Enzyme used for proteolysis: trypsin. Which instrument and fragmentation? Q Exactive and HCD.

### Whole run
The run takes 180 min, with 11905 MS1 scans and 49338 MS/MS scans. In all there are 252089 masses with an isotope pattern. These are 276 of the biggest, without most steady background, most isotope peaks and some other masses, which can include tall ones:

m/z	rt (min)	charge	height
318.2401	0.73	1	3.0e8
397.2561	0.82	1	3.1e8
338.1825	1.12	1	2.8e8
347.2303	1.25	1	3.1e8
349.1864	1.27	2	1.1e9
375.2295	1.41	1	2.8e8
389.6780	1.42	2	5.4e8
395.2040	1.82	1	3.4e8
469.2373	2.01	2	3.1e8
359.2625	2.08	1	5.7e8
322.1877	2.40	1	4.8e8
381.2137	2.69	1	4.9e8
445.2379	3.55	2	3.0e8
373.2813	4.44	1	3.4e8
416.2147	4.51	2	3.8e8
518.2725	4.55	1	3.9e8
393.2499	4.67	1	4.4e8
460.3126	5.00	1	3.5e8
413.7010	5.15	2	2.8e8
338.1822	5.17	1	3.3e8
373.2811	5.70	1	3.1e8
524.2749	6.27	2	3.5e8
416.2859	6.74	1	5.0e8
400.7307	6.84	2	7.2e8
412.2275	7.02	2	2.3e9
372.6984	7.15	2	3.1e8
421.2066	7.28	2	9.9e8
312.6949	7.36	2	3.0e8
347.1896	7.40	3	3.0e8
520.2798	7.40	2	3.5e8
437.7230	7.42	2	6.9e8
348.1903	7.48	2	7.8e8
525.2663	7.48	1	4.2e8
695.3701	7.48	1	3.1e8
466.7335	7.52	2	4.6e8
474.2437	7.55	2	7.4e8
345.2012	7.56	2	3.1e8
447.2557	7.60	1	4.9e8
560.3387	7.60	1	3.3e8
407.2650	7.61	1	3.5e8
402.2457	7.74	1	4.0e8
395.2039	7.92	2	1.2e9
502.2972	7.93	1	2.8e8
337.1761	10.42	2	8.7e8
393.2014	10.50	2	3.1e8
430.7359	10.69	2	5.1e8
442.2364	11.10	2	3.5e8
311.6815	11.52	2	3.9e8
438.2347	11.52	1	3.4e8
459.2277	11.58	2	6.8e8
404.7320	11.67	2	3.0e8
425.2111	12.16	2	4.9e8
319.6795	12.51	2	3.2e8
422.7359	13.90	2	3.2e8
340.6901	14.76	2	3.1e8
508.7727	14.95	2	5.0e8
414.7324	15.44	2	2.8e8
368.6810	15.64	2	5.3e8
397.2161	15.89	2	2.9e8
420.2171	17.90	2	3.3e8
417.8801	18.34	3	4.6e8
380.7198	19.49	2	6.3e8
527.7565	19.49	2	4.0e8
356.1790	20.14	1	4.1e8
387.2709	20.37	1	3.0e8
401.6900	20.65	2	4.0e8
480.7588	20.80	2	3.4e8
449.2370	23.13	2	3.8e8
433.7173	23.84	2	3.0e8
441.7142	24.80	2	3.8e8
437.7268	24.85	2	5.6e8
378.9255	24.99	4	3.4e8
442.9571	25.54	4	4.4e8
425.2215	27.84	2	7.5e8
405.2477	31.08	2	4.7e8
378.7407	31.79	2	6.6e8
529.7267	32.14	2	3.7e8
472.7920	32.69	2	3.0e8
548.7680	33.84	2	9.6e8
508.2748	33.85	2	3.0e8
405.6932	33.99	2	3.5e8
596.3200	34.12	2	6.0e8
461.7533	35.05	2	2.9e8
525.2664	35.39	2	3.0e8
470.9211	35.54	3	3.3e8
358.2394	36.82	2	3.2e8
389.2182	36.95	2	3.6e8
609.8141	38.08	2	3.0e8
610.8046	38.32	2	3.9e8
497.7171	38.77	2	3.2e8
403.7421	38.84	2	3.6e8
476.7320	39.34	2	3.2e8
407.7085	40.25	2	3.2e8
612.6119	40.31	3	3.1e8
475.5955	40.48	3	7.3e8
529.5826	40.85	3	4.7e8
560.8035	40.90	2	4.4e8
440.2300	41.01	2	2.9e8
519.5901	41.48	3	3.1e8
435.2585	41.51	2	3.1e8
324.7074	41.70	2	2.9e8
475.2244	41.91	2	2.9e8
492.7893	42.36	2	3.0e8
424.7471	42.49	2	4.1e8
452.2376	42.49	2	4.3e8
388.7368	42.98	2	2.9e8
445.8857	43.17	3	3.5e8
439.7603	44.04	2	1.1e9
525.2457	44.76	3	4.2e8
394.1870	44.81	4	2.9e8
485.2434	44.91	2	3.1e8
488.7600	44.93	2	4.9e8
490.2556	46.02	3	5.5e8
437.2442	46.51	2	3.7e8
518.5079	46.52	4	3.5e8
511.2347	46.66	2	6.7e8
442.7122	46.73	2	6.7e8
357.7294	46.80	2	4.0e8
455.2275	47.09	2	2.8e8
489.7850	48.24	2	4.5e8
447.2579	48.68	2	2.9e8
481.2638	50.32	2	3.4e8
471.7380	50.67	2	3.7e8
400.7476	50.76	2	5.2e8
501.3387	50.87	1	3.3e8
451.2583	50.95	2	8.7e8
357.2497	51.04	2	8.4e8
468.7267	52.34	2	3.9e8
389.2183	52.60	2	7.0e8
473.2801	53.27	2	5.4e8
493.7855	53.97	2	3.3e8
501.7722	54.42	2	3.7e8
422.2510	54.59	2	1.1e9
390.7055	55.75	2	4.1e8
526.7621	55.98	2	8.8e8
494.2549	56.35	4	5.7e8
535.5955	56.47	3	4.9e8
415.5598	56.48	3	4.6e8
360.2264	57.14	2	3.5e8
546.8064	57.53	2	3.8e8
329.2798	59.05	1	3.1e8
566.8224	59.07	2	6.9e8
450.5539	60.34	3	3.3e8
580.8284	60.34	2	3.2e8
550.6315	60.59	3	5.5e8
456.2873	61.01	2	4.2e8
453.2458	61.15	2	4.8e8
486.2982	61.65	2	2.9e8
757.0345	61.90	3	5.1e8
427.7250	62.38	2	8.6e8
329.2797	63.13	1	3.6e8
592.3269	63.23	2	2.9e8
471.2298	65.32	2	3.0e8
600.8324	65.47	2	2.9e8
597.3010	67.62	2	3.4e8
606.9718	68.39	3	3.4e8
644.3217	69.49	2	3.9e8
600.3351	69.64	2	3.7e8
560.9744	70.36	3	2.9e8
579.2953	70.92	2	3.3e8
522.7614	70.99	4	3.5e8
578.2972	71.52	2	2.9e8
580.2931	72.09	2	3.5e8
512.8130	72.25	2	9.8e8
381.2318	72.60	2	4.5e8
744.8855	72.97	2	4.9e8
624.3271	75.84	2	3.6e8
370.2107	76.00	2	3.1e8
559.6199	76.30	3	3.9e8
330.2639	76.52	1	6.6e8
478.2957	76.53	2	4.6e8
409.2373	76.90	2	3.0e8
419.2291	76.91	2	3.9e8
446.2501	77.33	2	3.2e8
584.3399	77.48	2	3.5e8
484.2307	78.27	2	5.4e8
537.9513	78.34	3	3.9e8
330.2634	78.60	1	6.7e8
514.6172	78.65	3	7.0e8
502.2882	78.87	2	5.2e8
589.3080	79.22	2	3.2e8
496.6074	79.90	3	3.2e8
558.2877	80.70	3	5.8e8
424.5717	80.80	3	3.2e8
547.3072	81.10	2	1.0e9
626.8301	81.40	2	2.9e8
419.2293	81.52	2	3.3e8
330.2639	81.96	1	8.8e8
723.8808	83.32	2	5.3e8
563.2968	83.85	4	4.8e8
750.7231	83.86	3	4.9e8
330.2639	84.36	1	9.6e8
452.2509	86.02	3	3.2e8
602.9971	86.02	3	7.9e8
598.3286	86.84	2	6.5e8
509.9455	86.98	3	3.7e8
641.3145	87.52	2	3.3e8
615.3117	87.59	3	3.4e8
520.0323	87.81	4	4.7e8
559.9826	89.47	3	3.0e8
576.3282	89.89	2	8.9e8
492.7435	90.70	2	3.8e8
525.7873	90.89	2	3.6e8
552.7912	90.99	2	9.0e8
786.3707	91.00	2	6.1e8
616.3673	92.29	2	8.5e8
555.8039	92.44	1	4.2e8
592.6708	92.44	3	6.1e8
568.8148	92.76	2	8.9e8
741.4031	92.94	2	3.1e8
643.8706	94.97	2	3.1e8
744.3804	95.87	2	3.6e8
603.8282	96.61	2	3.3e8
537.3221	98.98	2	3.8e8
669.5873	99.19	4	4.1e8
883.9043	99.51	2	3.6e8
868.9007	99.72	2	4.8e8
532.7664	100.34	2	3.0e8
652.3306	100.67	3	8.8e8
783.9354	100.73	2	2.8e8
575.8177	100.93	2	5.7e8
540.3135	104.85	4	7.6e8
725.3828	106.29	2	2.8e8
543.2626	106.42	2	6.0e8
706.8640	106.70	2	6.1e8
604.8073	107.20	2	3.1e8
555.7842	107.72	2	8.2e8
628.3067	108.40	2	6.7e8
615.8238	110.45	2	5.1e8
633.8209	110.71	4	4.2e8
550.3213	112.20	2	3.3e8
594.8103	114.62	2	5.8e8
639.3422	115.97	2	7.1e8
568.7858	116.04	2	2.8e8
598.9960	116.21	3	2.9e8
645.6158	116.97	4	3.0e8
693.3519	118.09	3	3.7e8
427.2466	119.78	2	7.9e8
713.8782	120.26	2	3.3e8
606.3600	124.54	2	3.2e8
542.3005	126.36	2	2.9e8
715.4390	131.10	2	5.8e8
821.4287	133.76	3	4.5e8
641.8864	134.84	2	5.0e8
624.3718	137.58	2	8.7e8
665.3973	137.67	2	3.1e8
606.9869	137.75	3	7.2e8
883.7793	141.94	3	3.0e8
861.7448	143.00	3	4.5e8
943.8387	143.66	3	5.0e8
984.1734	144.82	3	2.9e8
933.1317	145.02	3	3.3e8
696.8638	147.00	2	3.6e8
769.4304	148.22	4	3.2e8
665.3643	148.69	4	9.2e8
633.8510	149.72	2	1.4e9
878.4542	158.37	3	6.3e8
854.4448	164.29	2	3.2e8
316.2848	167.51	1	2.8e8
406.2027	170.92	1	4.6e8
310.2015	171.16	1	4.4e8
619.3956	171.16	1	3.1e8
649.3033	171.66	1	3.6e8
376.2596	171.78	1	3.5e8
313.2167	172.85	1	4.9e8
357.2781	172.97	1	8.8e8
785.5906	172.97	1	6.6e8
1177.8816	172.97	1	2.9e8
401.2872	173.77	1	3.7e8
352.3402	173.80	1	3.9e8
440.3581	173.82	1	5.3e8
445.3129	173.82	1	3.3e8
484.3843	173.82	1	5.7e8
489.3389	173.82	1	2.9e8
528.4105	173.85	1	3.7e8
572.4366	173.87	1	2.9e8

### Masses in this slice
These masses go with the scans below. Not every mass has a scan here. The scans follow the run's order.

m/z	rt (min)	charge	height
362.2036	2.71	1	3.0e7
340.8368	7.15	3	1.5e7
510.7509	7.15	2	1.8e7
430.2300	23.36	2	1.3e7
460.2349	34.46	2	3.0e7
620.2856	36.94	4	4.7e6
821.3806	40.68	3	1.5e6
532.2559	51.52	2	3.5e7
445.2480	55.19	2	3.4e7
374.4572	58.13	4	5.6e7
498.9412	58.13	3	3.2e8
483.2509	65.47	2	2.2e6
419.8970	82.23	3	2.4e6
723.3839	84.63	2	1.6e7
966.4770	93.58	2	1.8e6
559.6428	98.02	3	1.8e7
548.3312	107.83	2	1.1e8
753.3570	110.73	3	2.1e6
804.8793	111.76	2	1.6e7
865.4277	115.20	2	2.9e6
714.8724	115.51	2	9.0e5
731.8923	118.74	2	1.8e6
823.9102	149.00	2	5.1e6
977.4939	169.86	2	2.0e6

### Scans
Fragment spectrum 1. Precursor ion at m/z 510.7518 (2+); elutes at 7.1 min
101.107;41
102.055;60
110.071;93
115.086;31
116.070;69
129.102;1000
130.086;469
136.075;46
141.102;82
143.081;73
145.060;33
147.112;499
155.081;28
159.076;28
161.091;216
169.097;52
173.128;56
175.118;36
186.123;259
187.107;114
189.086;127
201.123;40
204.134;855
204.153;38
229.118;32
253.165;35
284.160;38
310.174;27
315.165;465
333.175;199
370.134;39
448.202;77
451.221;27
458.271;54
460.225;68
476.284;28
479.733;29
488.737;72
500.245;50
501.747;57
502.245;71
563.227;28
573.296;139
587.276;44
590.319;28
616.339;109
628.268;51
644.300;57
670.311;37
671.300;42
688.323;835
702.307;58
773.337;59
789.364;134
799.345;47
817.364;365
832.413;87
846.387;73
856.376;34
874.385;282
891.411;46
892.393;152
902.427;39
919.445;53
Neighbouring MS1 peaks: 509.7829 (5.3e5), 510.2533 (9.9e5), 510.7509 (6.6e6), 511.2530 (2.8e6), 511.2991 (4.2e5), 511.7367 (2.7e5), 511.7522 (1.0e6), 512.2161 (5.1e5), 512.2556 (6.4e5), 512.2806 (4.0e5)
Top candidate: TSLRDDEGK (99%)
Matched peaks: 101.107 immonium K, 102.055 immonium E, 129.102 y1-H2O, 130.086 y1-NH3, 147.112 y1, 161.091 a2, 173.128 internal-SL-CO, 186.123 y2-H2O, 187.107 y2-NH3, 189.086 b2, 201.123 internal-SL, 204.134 y2, 284.160 b3-H2O, 315.165 y3-H2O, 333.175 y3, 448.202 y4, 451.221 y8-H2O^2, 458.271 b4, 460.225 y8^2, 500.245 internal-LRDD, 501.747 precursor-H2O^2, 502.245 precursor-H2O^2+i, 563.227 y5, 573.296 b5, 670.311 b6-H2O, 671.300 b6-NH3, 688.323 b6, 702.307 y6-NH3, 817.364 b7, 832.413 y7, 846.387 a8, 856.376 b8-H2O, 874.385 b8, 919.445 y8

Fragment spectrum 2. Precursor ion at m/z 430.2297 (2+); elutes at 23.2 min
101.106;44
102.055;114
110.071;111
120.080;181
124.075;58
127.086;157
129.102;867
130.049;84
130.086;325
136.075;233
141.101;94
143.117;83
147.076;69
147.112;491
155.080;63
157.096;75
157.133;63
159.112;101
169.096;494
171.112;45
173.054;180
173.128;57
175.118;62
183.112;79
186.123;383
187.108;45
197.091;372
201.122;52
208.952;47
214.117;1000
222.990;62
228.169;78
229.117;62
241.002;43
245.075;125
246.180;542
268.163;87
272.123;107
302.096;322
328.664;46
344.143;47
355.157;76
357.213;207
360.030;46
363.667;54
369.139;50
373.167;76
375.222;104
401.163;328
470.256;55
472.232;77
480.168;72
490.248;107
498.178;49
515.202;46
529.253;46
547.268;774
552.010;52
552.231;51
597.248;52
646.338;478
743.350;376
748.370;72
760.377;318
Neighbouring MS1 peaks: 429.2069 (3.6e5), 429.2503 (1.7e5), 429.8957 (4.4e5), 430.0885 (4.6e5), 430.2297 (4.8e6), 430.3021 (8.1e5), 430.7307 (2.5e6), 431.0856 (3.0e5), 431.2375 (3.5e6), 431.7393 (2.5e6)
Top candidate: VNVGDEVK (99%)
Matched peaks: 101.106 immonium K, 102.055 immonium E, 129.102 y1-H2O, 130.086 y1-NH3, 147.112 y1, 157.096 internal-VG, 173.054 internal-GD, 186.123 a2, 197.091 b2-NH3, 201.122 internal-EV-CO, 214.117 b2, 228.169 y2-H2O, 229.117 internal-EV, 245.075 internal-DE, 246.180 y2, 272.123 internal-VGD, 302.096 internal-GDE, 344.143 internal-DEV, 357.213 y3-H2O, 375.222 y3, 401.163 internal-VGDE, 490.248 y4, 529.253 y5-H2O, 547.268 y5, 597.248 b6-NH3, 646.338 y6, 743.350 y7-NH3, 760.377 y7

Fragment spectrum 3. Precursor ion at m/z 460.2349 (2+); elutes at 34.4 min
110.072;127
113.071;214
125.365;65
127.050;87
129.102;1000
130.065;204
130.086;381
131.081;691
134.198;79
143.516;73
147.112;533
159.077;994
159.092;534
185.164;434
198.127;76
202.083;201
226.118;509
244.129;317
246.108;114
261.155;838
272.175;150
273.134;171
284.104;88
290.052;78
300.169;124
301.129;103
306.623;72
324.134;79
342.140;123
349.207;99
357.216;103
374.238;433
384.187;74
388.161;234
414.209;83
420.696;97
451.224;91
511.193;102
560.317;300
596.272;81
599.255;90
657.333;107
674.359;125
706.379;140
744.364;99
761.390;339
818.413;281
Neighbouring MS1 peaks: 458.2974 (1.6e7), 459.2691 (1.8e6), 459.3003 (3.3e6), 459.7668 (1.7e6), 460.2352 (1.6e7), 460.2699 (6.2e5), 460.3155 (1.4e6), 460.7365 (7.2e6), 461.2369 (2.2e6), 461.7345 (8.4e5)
Top candidate: TGSNWLNK (99%)
Matched peaks: 129.102 y1-H2O, 130.086 y1-NH3, 131.081 a2, 147.112 y1, 159.077 b2, 159.092 immonium W, 202.083 internal-SN, 244.129 y2-NH3, 246.108 b3, 261.155 y2, 272.175 internal-WL-CO, 273.134 internal-NW-CO, 300.169 internal-WL, 301.129 internal-NW, 342.140 b4-H2O, 374.238 y3, 388.161 internal-SNW, 414.209 internal-NWL, 451.224 precursor-H2O^2, 560.317 y4, 657.333 y5-NH3, 674.359 y5, 744.364 y6-NH3, 761.390 y6, 818.413 y7

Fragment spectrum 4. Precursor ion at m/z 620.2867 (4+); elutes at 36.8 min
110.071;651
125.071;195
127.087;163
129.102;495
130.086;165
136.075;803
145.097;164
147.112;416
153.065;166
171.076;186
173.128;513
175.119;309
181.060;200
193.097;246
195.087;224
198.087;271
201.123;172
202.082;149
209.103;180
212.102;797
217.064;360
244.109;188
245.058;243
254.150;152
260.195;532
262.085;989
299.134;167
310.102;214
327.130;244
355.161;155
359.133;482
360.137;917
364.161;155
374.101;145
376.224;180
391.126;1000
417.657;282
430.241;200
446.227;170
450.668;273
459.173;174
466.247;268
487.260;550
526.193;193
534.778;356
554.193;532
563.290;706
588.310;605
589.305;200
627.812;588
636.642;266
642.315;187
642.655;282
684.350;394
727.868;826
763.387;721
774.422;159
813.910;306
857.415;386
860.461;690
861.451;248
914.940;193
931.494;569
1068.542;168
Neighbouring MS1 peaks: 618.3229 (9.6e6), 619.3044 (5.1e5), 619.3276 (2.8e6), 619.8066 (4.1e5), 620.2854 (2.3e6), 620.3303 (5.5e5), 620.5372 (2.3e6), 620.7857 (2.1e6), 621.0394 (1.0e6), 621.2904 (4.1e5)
Top candidate: M(+15.99)NEYPNSTASIEGHASK(+57.02)TGPSAR (75%)
Matched peaks: 110.071 immonium H, 136.075 immonium Y, 173.128 internal-SI-CO, 175.119 y1, 195.087 internal-GH, 198.087 b2-CH4SO, 201.123 internal-SI, 202.082 internal-NS, 209.103 internal-HA, 212.102 internal-PN, 245.058 b2-NH3, 262.085 b2, 299.134 internal-PNS, 327.130 b3-CH4SO, 374.101 b3-NH3, 391.126 b3, 430.241 y4, 466.247 y9^2, 487.260 y5, 526.193 a4, 534.778 y10^2, 554.193 b4, 563.290 y11^2, 588.310 y6, 627.812 y12^2, 642.315 y19^3, 642.655 y19^3+i, 684.350 y13^2, 727.868 y14^2, 763.387 y15^2, 813.910 y16^2, 857.415 y17^2, 860.461 y8, 931.494 y9, 1068.542 y10

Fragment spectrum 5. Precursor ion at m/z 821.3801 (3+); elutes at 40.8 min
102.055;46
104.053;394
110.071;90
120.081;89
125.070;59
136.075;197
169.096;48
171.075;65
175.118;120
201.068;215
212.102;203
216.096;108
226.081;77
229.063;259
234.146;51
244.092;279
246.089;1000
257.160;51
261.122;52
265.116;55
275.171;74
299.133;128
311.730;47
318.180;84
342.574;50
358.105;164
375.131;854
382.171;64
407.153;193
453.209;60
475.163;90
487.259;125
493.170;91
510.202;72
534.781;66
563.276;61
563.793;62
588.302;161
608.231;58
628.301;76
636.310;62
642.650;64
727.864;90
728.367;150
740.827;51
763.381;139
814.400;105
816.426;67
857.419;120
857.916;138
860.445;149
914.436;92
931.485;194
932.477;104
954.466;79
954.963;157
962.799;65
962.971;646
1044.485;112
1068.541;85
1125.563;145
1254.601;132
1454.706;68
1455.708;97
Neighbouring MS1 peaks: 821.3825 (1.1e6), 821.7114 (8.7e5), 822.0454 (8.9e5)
Top candidate: MNEYPNSTASIEGHASK(+57.02)TGPSAR (75%)
Matched peaks: 102.055 immonium E, 104.053 immonium M, 110.071 immonium H, 136.075 immonium Y, 175.118 y1, 212.102 internal-PN, 216.096 internal-NE-CO, 226.081 internal-NE-H2O, 229.063 b2-NH3, 244.092 internal-NE, 246.089 b2, 261.122 internal-YP, 299.133 internal-PNS, 358.105 b3-NH3, 375.131 b3, 407.153 internal-NEY, 487.259 y5, 534.781 y10^2, 563.276 y11^2, 588.302 y6, 727.864 y14^2, 728.367 y14^2+i, 763.381 y15^2, 857.419 y17^2, 857.916 y17^2+i, 860.445 y8, 914.436 y18^2, 931.485 y9, 954.466 y19-NH3^2, 954.963 y19-NH3^2+i, 962.971 y19^2, 1044.485 y20^2, 1068.541 y10, 1125.563 y11, 1254.601 y12, 1454.706 y14, 1455.708 y14+i

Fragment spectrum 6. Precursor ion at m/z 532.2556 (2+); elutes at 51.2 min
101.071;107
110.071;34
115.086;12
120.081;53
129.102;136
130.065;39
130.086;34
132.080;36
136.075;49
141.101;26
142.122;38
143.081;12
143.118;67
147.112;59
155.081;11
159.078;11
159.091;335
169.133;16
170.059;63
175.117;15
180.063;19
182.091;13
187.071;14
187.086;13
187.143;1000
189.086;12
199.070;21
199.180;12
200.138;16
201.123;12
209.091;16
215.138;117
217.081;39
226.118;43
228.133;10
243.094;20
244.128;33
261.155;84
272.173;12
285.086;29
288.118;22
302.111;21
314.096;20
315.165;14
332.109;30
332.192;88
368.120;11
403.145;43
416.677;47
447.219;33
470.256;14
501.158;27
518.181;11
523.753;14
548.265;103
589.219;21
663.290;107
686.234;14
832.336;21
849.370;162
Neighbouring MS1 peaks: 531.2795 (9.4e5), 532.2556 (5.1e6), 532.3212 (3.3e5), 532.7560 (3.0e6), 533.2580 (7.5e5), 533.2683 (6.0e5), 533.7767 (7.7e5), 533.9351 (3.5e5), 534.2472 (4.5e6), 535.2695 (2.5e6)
Top candidate: TLWDTDANK (99%)
Matched peaks: 129.102 y1-H2O, 130.086 y1-NH3, 147.112 y1, 159.091 immonium W, 187.071 internal-DA, 187.143 a2, 189.086 internal-DT-CO, 199.070 internal-DT-H2O, 215.138 b2, 217.081 internal-DT, 244.128 y2-NH3, 261.155 y2, 288.118 internal-TDA, 302.111 internal-WD, 314.096 internal-DTD-H2O, 315.165 y3-NH3, 332.109 internal-DTD, 332.192 y3, 403.145 internal-DTDA, 416.677 y7-NH3^2, 447.219 y4, 548.265 y5, 663.290 y6, 832.336 y7-NH3, 849.370 y7

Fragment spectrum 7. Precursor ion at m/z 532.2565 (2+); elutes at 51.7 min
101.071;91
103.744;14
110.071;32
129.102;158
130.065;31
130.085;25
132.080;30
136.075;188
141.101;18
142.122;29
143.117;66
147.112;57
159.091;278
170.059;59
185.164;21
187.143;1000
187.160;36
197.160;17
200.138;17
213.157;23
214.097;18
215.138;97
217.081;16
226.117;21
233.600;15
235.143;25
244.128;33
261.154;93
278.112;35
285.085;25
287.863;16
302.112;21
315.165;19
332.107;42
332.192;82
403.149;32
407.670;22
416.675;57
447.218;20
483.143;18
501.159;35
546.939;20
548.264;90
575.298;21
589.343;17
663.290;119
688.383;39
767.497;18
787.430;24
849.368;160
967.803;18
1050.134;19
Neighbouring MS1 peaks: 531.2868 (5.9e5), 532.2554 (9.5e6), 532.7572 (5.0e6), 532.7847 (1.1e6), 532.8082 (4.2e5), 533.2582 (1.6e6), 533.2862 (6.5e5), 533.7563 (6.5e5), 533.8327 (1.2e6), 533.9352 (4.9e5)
The same precursor as scan 6. Shared peaks include that scan's b2, y1, y2, y3, y4, y5, y6 and y7.
Top candidate: TLWDTDANK (99%)
Matched peaks: 129.102 y1-H2O, 130.085 y1-NH3, 147.112 y1, 159.091 immonium W, 187.143 a2, 215.138 b2, 217.081 internal-DT, 244.128 y2-NH3, 261.154 y2, 302.112 internal-WD, 315.165 y3-NH3, 332.107 internal-DTD, 332.192 y3, 416.675 y7-NH3^2, 447.218 y4, 548.264 y5, 663.290 y6, 849.368 y7

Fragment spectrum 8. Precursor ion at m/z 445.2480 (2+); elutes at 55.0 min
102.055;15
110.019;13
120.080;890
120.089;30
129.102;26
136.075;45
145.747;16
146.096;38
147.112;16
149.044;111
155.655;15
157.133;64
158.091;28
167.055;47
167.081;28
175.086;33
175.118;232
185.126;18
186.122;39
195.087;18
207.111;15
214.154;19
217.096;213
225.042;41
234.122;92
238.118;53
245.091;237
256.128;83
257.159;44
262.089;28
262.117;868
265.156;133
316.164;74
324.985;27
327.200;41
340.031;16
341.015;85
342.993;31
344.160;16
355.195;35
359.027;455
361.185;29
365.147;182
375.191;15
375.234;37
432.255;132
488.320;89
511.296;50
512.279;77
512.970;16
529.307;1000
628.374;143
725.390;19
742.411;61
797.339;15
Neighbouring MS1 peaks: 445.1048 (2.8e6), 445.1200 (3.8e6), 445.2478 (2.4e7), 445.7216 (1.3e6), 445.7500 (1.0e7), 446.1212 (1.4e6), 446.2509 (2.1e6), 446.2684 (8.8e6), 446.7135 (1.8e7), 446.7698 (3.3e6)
Top candidate: unassigned

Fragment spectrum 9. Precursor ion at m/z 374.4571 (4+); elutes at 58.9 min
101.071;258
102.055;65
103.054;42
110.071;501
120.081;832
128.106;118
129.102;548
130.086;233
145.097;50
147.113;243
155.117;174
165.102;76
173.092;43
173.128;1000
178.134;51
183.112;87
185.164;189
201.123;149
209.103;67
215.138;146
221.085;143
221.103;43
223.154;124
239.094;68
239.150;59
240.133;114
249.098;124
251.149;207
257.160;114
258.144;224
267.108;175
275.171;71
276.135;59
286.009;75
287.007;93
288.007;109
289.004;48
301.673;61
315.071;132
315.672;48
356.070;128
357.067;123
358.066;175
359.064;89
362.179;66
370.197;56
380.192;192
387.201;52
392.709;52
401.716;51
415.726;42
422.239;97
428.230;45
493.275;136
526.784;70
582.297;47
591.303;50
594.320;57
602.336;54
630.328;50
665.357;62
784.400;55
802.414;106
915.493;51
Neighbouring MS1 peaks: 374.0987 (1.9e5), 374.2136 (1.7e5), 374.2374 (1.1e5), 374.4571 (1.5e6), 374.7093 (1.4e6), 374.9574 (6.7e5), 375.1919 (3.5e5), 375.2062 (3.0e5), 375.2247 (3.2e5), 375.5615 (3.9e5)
Top candidate: TVNKHLEHIFEK (90%)
Matched peaks: 102.055 immonium E, 110.071 immonium H, 120.081 immonium F, 129.102 y1-H2O, 130.086 y1-NH3, 147.113 y1, 173.128 a2, 183.112 b2-H2O, 201.123 b2, 223.154 internal-HL-CO, 249.098 internal-EH-H2O, 251.149 internal-HL, 258.144 y2-H2O, 267.108 internal-EH, 370.197 precursor-NH3^4, 380.192 internal-HLE, 392.709 y6-H2O^2, 401.716 y6^2, 493.275 internal-LEHI, 526.784 y8^2, 784.400 y6-H2O, 802.414 y6, 915.493 y7

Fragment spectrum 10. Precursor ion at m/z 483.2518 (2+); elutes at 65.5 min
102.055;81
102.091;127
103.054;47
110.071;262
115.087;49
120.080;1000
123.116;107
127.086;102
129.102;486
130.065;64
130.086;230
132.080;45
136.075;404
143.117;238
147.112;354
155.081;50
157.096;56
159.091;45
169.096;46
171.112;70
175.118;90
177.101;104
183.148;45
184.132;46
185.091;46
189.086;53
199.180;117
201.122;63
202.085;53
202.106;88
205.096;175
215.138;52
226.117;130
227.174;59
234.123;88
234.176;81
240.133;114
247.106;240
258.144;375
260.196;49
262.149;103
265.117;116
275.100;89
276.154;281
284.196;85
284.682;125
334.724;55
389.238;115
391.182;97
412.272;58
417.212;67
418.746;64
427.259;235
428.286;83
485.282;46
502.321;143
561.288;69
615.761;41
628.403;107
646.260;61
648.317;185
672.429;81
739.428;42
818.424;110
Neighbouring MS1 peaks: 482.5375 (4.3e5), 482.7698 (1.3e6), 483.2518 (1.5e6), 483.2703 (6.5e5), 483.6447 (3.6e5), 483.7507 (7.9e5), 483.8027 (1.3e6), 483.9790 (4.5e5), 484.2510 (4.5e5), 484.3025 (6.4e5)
Top candidate: FGLSGIDEK (98%)
Matched peaks: 102.055 immonium E, 120.080 immonium F, 129.102 y1-H2O, 130.086 y1-NH3, 147.112 y1, 177.101 a2, 205.096 b2, 258.144 y2-H2O, 276.154 y2, 391.182 y3, 561.288 y5, 648.317 y6, 818.424 y8

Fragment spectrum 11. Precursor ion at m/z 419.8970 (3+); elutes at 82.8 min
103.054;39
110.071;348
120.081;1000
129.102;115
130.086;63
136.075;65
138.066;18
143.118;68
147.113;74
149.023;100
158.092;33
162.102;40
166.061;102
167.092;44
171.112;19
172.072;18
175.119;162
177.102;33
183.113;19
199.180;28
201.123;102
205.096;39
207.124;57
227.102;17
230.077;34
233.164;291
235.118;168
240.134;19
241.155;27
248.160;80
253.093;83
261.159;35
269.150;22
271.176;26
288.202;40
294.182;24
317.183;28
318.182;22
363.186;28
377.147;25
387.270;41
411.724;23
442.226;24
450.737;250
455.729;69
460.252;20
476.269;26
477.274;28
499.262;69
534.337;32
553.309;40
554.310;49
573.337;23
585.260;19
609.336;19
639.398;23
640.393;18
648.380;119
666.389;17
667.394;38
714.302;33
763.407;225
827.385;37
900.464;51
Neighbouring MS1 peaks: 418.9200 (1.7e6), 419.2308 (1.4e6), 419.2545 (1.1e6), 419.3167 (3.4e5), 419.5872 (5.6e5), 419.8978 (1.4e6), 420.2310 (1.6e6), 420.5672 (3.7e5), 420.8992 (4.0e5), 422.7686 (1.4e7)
Top candidate: LFPHDNFVIR (99%)
Matched peaks: 110.071 immonium H, 120.081 immonium F, 158.092 y1-NH3, 175.119 y1, 207.124 internal-PH-CO, 230.077 internal-DN, 233.164 a2, 235.118 internal-PH, 253.093 internal-HD, 261.159 b2, 271.176 y2-NH3, 288.202 y2, 377.147 internal-DNF, 387.270 y3, 442.226 y7-NH3^2, 450.737 y7^2, 499.262 y8^2, 534.337 y4, 648.380 y5, 763.407 y6, 900.464 y7
Looks chimeric with: DLRPAIILDTK (3+, m/z 418.92): 147.113 y1, 248.160 y2, 363.186 y3, 476.269 y4, 553.309 b5, 666.389 b6

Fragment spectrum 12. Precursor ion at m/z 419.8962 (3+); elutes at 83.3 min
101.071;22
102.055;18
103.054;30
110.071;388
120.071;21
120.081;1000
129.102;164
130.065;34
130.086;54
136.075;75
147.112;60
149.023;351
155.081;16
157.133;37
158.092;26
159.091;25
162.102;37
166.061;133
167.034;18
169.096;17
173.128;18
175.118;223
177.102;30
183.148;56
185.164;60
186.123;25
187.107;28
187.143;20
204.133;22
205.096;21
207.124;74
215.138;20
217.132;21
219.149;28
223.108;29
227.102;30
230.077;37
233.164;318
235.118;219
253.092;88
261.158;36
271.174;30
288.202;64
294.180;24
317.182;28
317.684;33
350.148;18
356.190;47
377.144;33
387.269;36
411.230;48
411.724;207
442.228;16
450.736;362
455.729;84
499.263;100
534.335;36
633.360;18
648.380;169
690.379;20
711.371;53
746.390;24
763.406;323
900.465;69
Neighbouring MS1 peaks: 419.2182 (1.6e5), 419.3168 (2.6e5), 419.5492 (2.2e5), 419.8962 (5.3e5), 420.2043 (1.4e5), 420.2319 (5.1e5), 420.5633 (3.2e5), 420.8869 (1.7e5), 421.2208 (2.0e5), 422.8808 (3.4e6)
Same precursor as scan 11. Shared peaks include scan 11's y2, y3, y4, y5, y6, y7, y7^2 and y8^2.
Top candidate: LFPHDNFVIR (99%)
Matched peaks: 110.071 immonium H, 120.081 immonium F, 158.092 y1-NH3, 175.118 y1, 207.124 internal-PH-CO, 230.077 internal-DN, 233.164 a2, 235.118 internal-PH, 253.092 internal-HD, 261.158 b2, 271.174 y2-NH3, 288.202 y2, 377.144 internal-DNF, 387.269 y3, 442.228 y7-NH3^2, 450.736 y7^2, 499.263 y8^2, 534.335 y4, 648.380 y5, 763.406 y6, 900.465 y7

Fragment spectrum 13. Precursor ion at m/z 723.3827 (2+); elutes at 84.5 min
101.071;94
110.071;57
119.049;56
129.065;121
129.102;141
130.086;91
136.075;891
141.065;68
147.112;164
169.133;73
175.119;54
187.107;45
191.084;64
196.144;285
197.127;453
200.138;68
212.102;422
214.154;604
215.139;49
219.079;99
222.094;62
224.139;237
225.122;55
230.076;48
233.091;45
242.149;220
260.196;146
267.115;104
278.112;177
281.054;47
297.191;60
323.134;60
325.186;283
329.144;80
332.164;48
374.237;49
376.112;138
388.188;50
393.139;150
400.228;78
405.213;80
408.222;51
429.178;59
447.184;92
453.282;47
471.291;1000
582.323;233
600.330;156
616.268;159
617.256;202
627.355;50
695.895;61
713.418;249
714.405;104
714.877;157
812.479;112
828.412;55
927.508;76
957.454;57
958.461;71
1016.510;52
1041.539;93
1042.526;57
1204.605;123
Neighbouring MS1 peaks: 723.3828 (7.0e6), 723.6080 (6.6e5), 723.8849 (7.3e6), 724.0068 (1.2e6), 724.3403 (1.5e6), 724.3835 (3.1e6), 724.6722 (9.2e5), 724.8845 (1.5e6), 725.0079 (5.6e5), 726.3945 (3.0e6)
Top candidate: QLYNDVIEPNIK (99%)
Matched peaks: 101.071 a1, 129.102 y1-H2O, 130.086 y1-NH3, 136.075 immonium Y, 147.112 y1, 212.102 internal-PN, 214.154 a2, 224.139 b2-H2O, 225.122 b2-NH3, 230.076 internal-ND, 242.149 b2, 260.196 y2, 278.112 internal-YN, 325.186 internal-PNI, 329.144 internal-NDV, 374.237 y3, 388.188 b3-NH3, 393.139 internal-YND, 405.213 b3, 453.282 y4-H2O, 471.291 y4, 582.323 y5-H2O, 600.330 y5, 616.268 b5-H2O, 617.256 b5-NH3, 713.418 y6, 714.877 precursor-NH3^2, 812.479 y7, 828.412 b7-H2O, 927.508 y8, 957.454 b8-H2O, 958.461 b8-NH3, 1041.539 y9, 1204.605 y10

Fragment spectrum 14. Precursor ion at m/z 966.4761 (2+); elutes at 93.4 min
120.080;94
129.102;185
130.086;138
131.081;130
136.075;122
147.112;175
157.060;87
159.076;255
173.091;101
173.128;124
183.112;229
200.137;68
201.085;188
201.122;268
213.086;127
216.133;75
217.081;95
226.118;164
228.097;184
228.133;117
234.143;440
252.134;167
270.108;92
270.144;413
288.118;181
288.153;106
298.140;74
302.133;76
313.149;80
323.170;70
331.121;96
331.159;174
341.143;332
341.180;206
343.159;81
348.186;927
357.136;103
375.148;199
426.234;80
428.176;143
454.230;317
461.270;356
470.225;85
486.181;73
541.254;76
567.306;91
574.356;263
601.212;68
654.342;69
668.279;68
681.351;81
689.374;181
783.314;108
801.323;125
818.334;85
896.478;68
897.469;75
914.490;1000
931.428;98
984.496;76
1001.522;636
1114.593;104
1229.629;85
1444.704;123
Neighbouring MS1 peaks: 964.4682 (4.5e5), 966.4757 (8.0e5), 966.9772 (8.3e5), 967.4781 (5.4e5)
Top candidate: LSSAETDNLSPQDLINSK (98%)
Matched peaks: 129.102 y1-H2O, 130.086 y1-NH3, 131.081 internal-SA-CO, 147.112 y1, 159.076 internal-SA, 173.091 internal-AE-CO, 173.128 a2, 183.112 b2-H2O, 200.137 internal-NL-CO, 201.085 internal-AE, 201.122 b2, 216.133 y2-H2O, 217.081 internal-TD, 226.118 internal-PQ, 228.133 internal-NL, 234.143 y2, 270.108 internal-SAE-H2O, 270.144 b3-H2O, 288.118 internal-SAE, 288.153 b3, 302.133 internal-AET, 313.149 internal-SPQ, 331.121 internal-TDN, 331.159 y3-NH3, 341.143 internal-PQD, 341.180 b4-H2O, 343.159 internal-DNL, 348.186 y3, 375.148 internal-SSAE, 426.234 internal-LSPQ, 428.176 internal-SPQD, 454.230 internal-PQDL, 461.270 y4, 470.225 b5-H2O, 567.306 internal-PQDLI, 574.356 y5, 681.351 internal-PQDLIN, 689.374 y6, 801.323 b8-NH3, 818.334 b8, 896.478 y8-H2O, 897.469 y8-NH3, 914.490 y8, 931.428 b9, 984.496 y9-NH3, 1001.522 y9, 1114.593 y10, 1444.704 y13

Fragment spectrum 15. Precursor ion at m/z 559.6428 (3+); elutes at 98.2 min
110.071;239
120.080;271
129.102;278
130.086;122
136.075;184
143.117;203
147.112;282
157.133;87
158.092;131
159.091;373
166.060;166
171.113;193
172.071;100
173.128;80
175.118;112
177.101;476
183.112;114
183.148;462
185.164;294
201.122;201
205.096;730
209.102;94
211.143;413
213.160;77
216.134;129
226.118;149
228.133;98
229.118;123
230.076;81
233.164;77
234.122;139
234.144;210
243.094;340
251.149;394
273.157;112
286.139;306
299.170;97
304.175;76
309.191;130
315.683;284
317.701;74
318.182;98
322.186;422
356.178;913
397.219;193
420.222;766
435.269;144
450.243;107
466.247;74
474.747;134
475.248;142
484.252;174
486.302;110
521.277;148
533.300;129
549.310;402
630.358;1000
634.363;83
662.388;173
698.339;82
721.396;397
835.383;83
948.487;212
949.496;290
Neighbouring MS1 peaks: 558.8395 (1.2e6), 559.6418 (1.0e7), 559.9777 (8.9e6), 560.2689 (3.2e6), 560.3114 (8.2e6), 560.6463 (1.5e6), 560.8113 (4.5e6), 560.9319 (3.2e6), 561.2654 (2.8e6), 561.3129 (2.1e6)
Top candidate: IHALNIDNGVPIWSK (99%)
Matched peaks: 110.071 immonium H, 129.102 y1-H2O, 130.086 y1-NH3, 147.112 y1, 159.091 immonium W, 216.134 y2-H2O, 234.144 y2, 251.149 b2, 299.170 internal-ALN, 304.175 b3-H2O, 315.683 y5^2, 322.186 b3, 397.219 internal-PIW, 420.222 y3, 435.269 b4, 474.747 b9^2, 475.248 b9^2+i, 484.252 internal-PIWS, 549.310 b5, 630.358 y5, 948.487 b9

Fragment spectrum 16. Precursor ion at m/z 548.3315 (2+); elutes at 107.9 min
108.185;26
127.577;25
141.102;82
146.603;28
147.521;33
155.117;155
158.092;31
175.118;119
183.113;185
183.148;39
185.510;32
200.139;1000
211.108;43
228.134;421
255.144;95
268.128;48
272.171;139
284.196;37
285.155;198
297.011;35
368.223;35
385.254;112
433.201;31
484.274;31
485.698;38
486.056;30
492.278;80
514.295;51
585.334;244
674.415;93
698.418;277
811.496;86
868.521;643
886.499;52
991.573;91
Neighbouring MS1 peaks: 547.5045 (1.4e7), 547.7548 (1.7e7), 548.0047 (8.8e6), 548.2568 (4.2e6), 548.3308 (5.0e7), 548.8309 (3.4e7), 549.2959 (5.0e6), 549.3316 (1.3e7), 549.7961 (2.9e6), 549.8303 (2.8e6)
Top candidate: NIGLLAELPR (99%)
Matched peaks: 158.092 y1-NH3, 175.118 y1, 200.139 a2, 211.108 b2-NH3, 228.134 b2, 255.144 y2-NH3, 268.128 b3-NH3, 272.171 y2, 284.196 internal-IGL, 285.155 b3, 385.254 y3, 514.295 y4, 585.334 y5, 698.418 y6, 811.496 y7, 868.521 y8

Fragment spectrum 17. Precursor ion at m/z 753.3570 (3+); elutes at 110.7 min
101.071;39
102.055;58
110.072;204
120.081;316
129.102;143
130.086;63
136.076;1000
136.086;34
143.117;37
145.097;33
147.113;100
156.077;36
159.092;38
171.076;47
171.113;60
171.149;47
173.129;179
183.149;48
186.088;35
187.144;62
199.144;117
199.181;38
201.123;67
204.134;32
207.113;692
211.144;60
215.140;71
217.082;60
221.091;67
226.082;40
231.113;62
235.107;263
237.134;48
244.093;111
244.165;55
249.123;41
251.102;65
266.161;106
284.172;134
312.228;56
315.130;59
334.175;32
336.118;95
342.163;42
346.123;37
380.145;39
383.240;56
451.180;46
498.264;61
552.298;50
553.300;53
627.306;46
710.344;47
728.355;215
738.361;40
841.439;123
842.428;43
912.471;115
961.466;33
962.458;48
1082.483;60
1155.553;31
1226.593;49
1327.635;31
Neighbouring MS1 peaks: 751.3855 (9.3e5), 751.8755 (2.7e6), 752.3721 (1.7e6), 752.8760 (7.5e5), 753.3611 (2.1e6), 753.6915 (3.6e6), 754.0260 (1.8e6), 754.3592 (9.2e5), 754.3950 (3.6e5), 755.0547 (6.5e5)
Top candidate: AYTDYGLFTANEAITEDVHK (99%)
Matched peaks: 102.055 immonium E, 110.072 immonium H, 120.081 immonium F, 129.102 y1-H2O, 130.086 y1-NH3, 136.076 immonium Y, 143.117 internal-GL-CO, 147.113 y1, 171.113 internal-GL, 186.088 internal-AN, 187.144 internal-IT-CO, 207.113 a2, 215.140 internal-IT, 217.082 internal-TD, 221.091 internal-YG, 226.082 internal-NE-H2O, 231.113 internal-FT-H2O, 235.107 b2, 237.134 internal-VH, 244.093 internal-NE, 249.123 internal-FT, 266.161 y2-H2O, 284.172 y2, 315.130 internal-ANE, 334.175 internal-YGL, 336.118 internal-DYG, 346.123 internal-TED, 380.145 internal-YTD, 383.240 y3, 451.180 b4, 498.264 y4, 627.306 y5, 710.344 y6-H2O, 728.355 y6, 841.439 y7, 912.471 y8, 1155.553 y10, 1226.593 y11, 1327.635 y12

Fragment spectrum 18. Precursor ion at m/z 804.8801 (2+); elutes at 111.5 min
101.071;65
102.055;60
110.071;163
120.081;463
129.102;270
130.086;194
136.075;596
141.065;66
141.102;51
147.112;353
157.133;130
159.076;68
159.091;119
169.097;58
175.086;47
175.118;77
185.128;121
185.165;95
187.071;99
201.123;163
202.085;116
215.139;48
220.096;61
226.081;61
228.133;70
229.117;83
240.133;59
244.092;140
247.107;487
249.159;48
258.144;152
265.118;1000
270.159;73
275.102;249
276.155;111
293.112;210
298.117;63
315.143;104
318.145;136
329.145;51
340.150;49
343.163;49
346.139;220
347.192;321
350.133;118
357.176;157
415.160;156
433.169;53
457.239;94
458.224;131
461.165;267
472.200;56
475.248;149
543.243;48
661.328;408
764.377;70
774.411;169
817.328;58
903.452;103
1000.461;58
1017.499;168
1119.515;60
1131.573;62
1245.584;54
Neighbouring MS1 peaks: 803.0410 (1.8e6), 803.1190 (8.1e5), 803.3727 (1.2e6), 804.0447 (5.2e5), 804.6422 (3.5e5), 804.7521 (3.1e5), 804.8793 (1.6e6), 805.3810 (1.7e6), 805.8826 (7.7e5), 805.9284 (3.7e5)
Top candidate: EYADLNEIWQAEK (99%)
Matched peaks: 101.071 immonium Q, 102.055 a1, 129.102 y1-H2O, 130.086 y1-NH3, 136.075 immonium Y, 147.112 y1, 159.076 internal-AD-CO, 159.091 immonium W, 187.071 internal-AD, 201.123 internal-DL-CO, 226.081 internal-NE-H2O, 228.133 internal-LN, 229.117 internal-DL, 244.092 internal-NE, 258.144 y2-H2O, 265.118 a2, 275.102 b2-H2O, 276.155 y2, 293.112 b2, 315.143 internal-WQ, 329.145 internal-QAE, 343.163 internal-DLN, 346.139 b3-H2O, 347.192 y3, 350.133 internal-YAD, 357.176 internal-LNE, 457.239 y4-H2O, 458.224 y4-NH3, 461.165 b4-H2O, 472.200 internal-DLNE, 475.248 y4, 661.328 y5, 774.411 y6, 817.328 b7-H2O, 903.452 y7, 1017.499 y8

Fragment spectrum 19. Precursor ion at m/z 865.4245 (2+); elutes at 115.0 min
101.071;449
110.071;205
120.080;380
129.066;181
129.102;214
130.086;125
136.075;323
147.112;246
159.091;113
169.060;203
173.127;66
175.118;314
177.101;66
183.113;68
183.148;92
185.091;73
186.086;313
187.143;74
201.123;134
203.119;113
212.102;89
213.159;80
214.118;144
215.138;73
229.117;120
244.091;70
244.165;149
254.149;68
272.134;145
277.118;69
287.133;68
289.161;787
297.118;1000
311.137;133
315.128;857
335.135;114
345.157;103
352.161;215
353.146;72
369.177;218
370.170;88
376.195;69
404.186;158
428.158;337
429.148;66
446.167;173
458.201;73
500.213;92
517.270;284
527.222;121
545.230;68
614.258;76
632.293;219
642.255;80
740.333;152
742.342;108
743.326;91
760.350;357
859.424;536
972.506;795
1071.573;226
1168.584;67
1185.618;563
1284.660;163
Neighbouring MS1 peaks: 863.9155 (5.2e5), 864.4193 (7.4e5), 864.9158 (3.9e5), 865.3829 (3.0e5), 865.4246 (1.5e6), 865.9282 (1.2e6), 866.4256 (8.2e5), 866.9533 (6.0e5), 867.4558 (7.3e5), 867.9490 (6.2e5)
Top candidate: EGQMVNVLVQDIDNR (99%)
Matched peaks: 101.071 immonium Q, 169.060 b2-H2O, 175.118 y1, 186.086 internal-GQ, 201.123 internal-DI-CO, 213.159 internal-VL, 214.118 internal-VN, 229.117 internal-DI, 244.091 internal-QD, 272.134 y2-NH3, 287.133 a3, 289.161 y2, 297.118 b3-H2O, 315.128 b3, 345.157 internal-MVN, 404.186 y3, 428.158 b4-H2O, 446.167 b4, 517.270 y4, 527.222 b5-H2O, 545.230 b5, 632.293 y5, 642.255 b6-NH3, 740.333 b7-H2O, 742.342 y6-H2O, 743.326 y6-NH3, 760.350 y6, 859.424 y7, 972.506 y8, 1071.573 y9, 1168.584 y10-NH3, 1185.618 y10

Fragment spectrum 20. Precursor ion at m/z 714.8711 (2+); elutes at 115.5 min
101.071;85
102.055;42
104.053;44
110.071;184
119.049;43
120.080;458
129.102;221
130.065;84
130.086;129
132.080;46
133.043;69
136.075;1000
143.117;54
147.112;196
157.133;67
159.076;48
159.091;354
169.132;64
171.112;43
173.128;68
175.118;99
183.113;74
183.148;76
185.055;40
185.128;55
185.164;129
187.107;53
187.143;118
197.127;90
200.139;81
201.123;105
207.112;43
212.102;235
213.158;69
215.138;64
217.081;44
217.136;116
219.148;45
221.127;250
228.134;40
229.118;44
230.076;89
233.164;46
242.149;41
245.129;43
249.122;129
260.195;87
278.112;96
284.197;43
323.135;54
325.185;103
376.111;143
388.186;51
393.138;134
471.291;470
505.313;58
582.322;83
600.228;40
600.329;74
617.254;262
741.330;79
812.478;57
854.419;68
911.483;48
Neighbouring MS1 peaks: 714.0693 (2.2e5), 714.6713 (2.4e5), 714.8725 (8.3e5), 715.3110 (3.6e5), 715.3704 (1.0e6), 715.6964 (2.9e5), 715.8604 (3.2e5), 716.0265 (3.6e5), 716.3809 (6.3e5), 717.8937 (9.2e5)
Compared with scan 13, this peptide measures about 17.02 Da lighter. The peaks in common include scan 13's y1, y2, y4, y5 and y7. Moved by the same mass: scan 13's b3 to 388.186.
Top candidate: (-17.03)-QLYNDVIEPNIK (99%)
Matched peaks: 101.071 immonium Q, 102.055 immonium E, 129.102 y1-H2O, 130.086 y1-NH3, 136.075 immonium Y, 147.112 y1, 197.127 a2, 207.112 b2-H2O, 260.195 y2, 325.185 internal-PNI, 388.186 b3, 393.138 internal-YND, 471.291 y4, 582.322 y5-H2O, 600.228 b5-NH3, 600.329 y5, 617.254 b5, 812.478 y7

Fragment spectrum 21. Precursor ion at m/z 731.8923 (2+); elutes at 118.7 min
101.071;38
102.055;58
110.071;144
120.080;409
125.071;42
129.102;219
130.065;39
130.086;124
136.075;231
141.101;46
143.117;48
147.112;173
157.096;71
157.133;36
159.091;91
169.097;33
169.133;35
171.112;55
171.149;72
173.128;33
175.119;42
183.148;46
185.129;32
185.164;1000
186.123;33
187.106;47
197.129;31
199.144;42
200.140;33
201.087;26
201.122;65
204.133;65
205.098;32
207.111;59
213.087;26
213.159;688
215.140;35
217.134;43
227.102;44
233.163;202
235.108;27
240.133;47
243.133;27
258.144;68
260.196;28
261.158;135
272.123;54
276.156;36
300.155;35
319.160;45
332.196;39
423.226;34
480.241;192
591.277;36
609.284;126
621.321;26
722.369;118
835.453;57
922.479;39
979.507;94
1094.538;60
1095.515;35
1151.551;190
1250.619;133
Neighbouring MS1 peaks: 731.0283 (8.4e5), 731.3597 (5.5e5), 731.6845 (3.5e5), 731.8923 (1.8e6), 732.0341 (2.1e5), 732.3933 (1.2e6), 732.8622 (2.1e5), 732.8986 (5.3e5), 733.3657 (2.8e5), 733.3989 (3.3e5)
Top candidate: LVVGDGSLLEGFEK (99%)
Matched peaks: 102.055 immonium E, 120.080 immonium F, 129.102 y1-H2O, 130.086 y1-NH3, 147.112 y1, 157.096 internal-VG, 171.149 internal-VV-CO, 173.128 internal-SL-CO, 185.164 a2, 199.144 internal-VV, 201.122 internal-SL, 205.098 internal-GF, 213.159 b2, 215.140 internal-LE-CO, 243.133 internal-LE, 258.144 y2-H2O, 272.123 internal-VGD, 276.156 y2, 300.155 internal-LEG, 423.226 y3, 480.241 y4, 591.277 y5-H2O, 609.284 y5, 722.369 y6, 835.453 y7, 922.479 y8, 979.507 y9, 1094.538 y10, 1151.551 y11, 1250.619 y12

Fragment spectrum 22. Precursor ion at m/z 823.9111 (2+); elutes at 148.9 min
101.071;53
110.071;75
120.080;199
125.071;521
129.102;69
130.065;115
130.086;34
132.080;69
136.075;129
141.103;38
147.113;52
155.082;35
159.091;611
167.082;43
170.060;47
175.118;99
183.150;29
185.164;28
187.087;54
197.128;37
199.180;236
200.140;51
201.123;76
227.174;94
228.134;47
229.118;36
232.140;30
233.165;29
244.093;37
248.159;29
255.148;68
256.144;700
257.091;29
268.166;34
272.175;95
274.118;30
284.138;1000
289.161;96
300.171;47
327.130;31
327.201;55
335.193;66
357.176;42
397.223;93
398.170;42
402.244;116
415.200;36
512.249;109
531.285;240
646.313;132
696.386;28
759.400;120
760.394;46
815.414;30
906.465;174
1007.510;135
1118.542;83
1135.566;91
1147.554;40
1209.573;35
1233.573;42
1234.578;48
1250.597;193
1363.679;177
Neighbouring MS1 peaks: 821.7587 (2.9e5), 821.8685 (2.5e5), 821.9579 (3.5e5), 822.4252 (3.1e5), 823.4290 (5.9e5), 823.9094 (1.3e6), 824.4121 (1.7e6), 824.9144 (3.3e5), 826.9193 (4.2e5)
Top candidate: PWLDQTFIDELGGR (99%)
Matched peaks: 101.071 immonium Q, 120.080 immonium F, 159.091 immonium W, 175.118 y1, 201.123 internal-LD-CO, 228.134 internal-LGG, 229.118 internal-LD, 232.140 y2, 244.093 internal-DQ, 256.144 a2, 272.175 internal-WL-CO, 284.138 b2, 289.161 y3, 300.171 internal-WL, 357.176 internal-LDQ, 397.223 b3, 402.244 y4, 512.249 b4, 531.285 y5, 646.313 y6, 759.400 y7, 906.465 y8, 1007.510 y9, 1118.542 y10-NH3, 1135.566 y10, 1233.573 y11-NH3, 1234.578 y11-NH3+i, 1250.597 y11, 1363.679 y12

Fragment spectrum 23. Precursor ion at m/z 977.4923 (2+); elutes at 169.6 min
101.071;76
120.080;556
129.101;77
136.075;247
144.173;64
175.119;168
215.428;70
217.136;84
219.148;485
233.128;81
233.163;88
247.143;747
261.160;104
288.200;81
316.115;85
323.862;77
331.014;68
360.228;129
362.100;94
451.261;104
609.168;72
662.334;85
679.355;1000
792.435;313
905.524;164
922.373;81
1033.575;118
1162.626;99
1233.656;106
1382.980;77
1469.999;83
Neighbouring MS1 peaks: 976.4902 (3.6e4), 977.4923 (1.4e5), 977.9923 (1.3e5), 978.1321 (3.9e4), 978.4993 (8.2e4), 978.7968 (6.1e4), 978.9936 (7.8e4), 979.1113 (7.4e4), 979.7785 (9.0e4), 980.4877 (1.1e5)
Top candidate: VFIMDDAEQLLPMYLR (99%)
Matched peaks: 101.071 immonium Q, 120.080 immonium F, 136.075 immonium Y, 175.119 y1, 219.148 a2, 233.163 internal-FI-CO, 247.143 b2, 261.160 internal-FI, 288.200 y2, 360.228 b3, 362.100 internal-MDD, 451.261 y3, 662.334 y5-NH3, 679.355 y5, 792.435 y6, 905.524 y7, 1033.575 y8, 1162.626 y9, 1233.656 y10

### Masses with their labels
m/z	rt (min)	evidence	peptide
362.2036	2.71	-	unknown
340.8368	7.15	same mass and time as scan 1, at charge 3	TSLRDDEGK
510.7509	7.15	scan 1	TSLRDDEGK
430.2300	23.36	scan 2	VNVGDEVK
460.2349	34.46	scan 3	TGSNWLNK
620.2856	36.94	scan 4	M(+15.99)NEYPNSTASIEGHASK(+57.02)TGPSAR (uncertain)
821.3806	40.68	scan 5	MNEYPNSTASIEGHASK(+57.02)TGPSAR (uncertain)
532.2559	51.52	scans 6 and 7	TLWDTDANK
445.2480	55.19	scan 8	unknown
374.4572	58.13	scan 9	TVNKHLEHIFEK
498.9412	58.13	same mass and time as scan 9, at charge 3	TVNKHLEHIFEK
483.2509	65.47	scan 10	FGLSGIDEK
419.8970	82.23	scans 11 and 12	LFPHDNFVIR
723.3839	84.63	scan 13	QLYNDVIEPNIK
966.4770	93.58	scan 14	LSSAETDNLSPQDLINSK
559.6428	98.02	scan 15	IHALNIDNGVPIWSK
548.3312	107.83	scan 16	NIGLLAELPR
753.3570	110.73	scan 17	AYTDYGLFTANEAITEDVHK
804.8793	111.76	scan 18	EYADLNEIWQAEK
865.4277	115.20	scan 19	EGQMVNVLVQDIDNR
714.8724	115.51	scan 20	(-17.03)-QLYNDVIEPNIK
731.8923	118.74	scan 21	LVVGDGSLLEGFEK
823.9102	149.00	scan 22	PWLDQTFIDELGGR
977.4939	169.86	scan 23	VFIMDDAEQLLPMYLR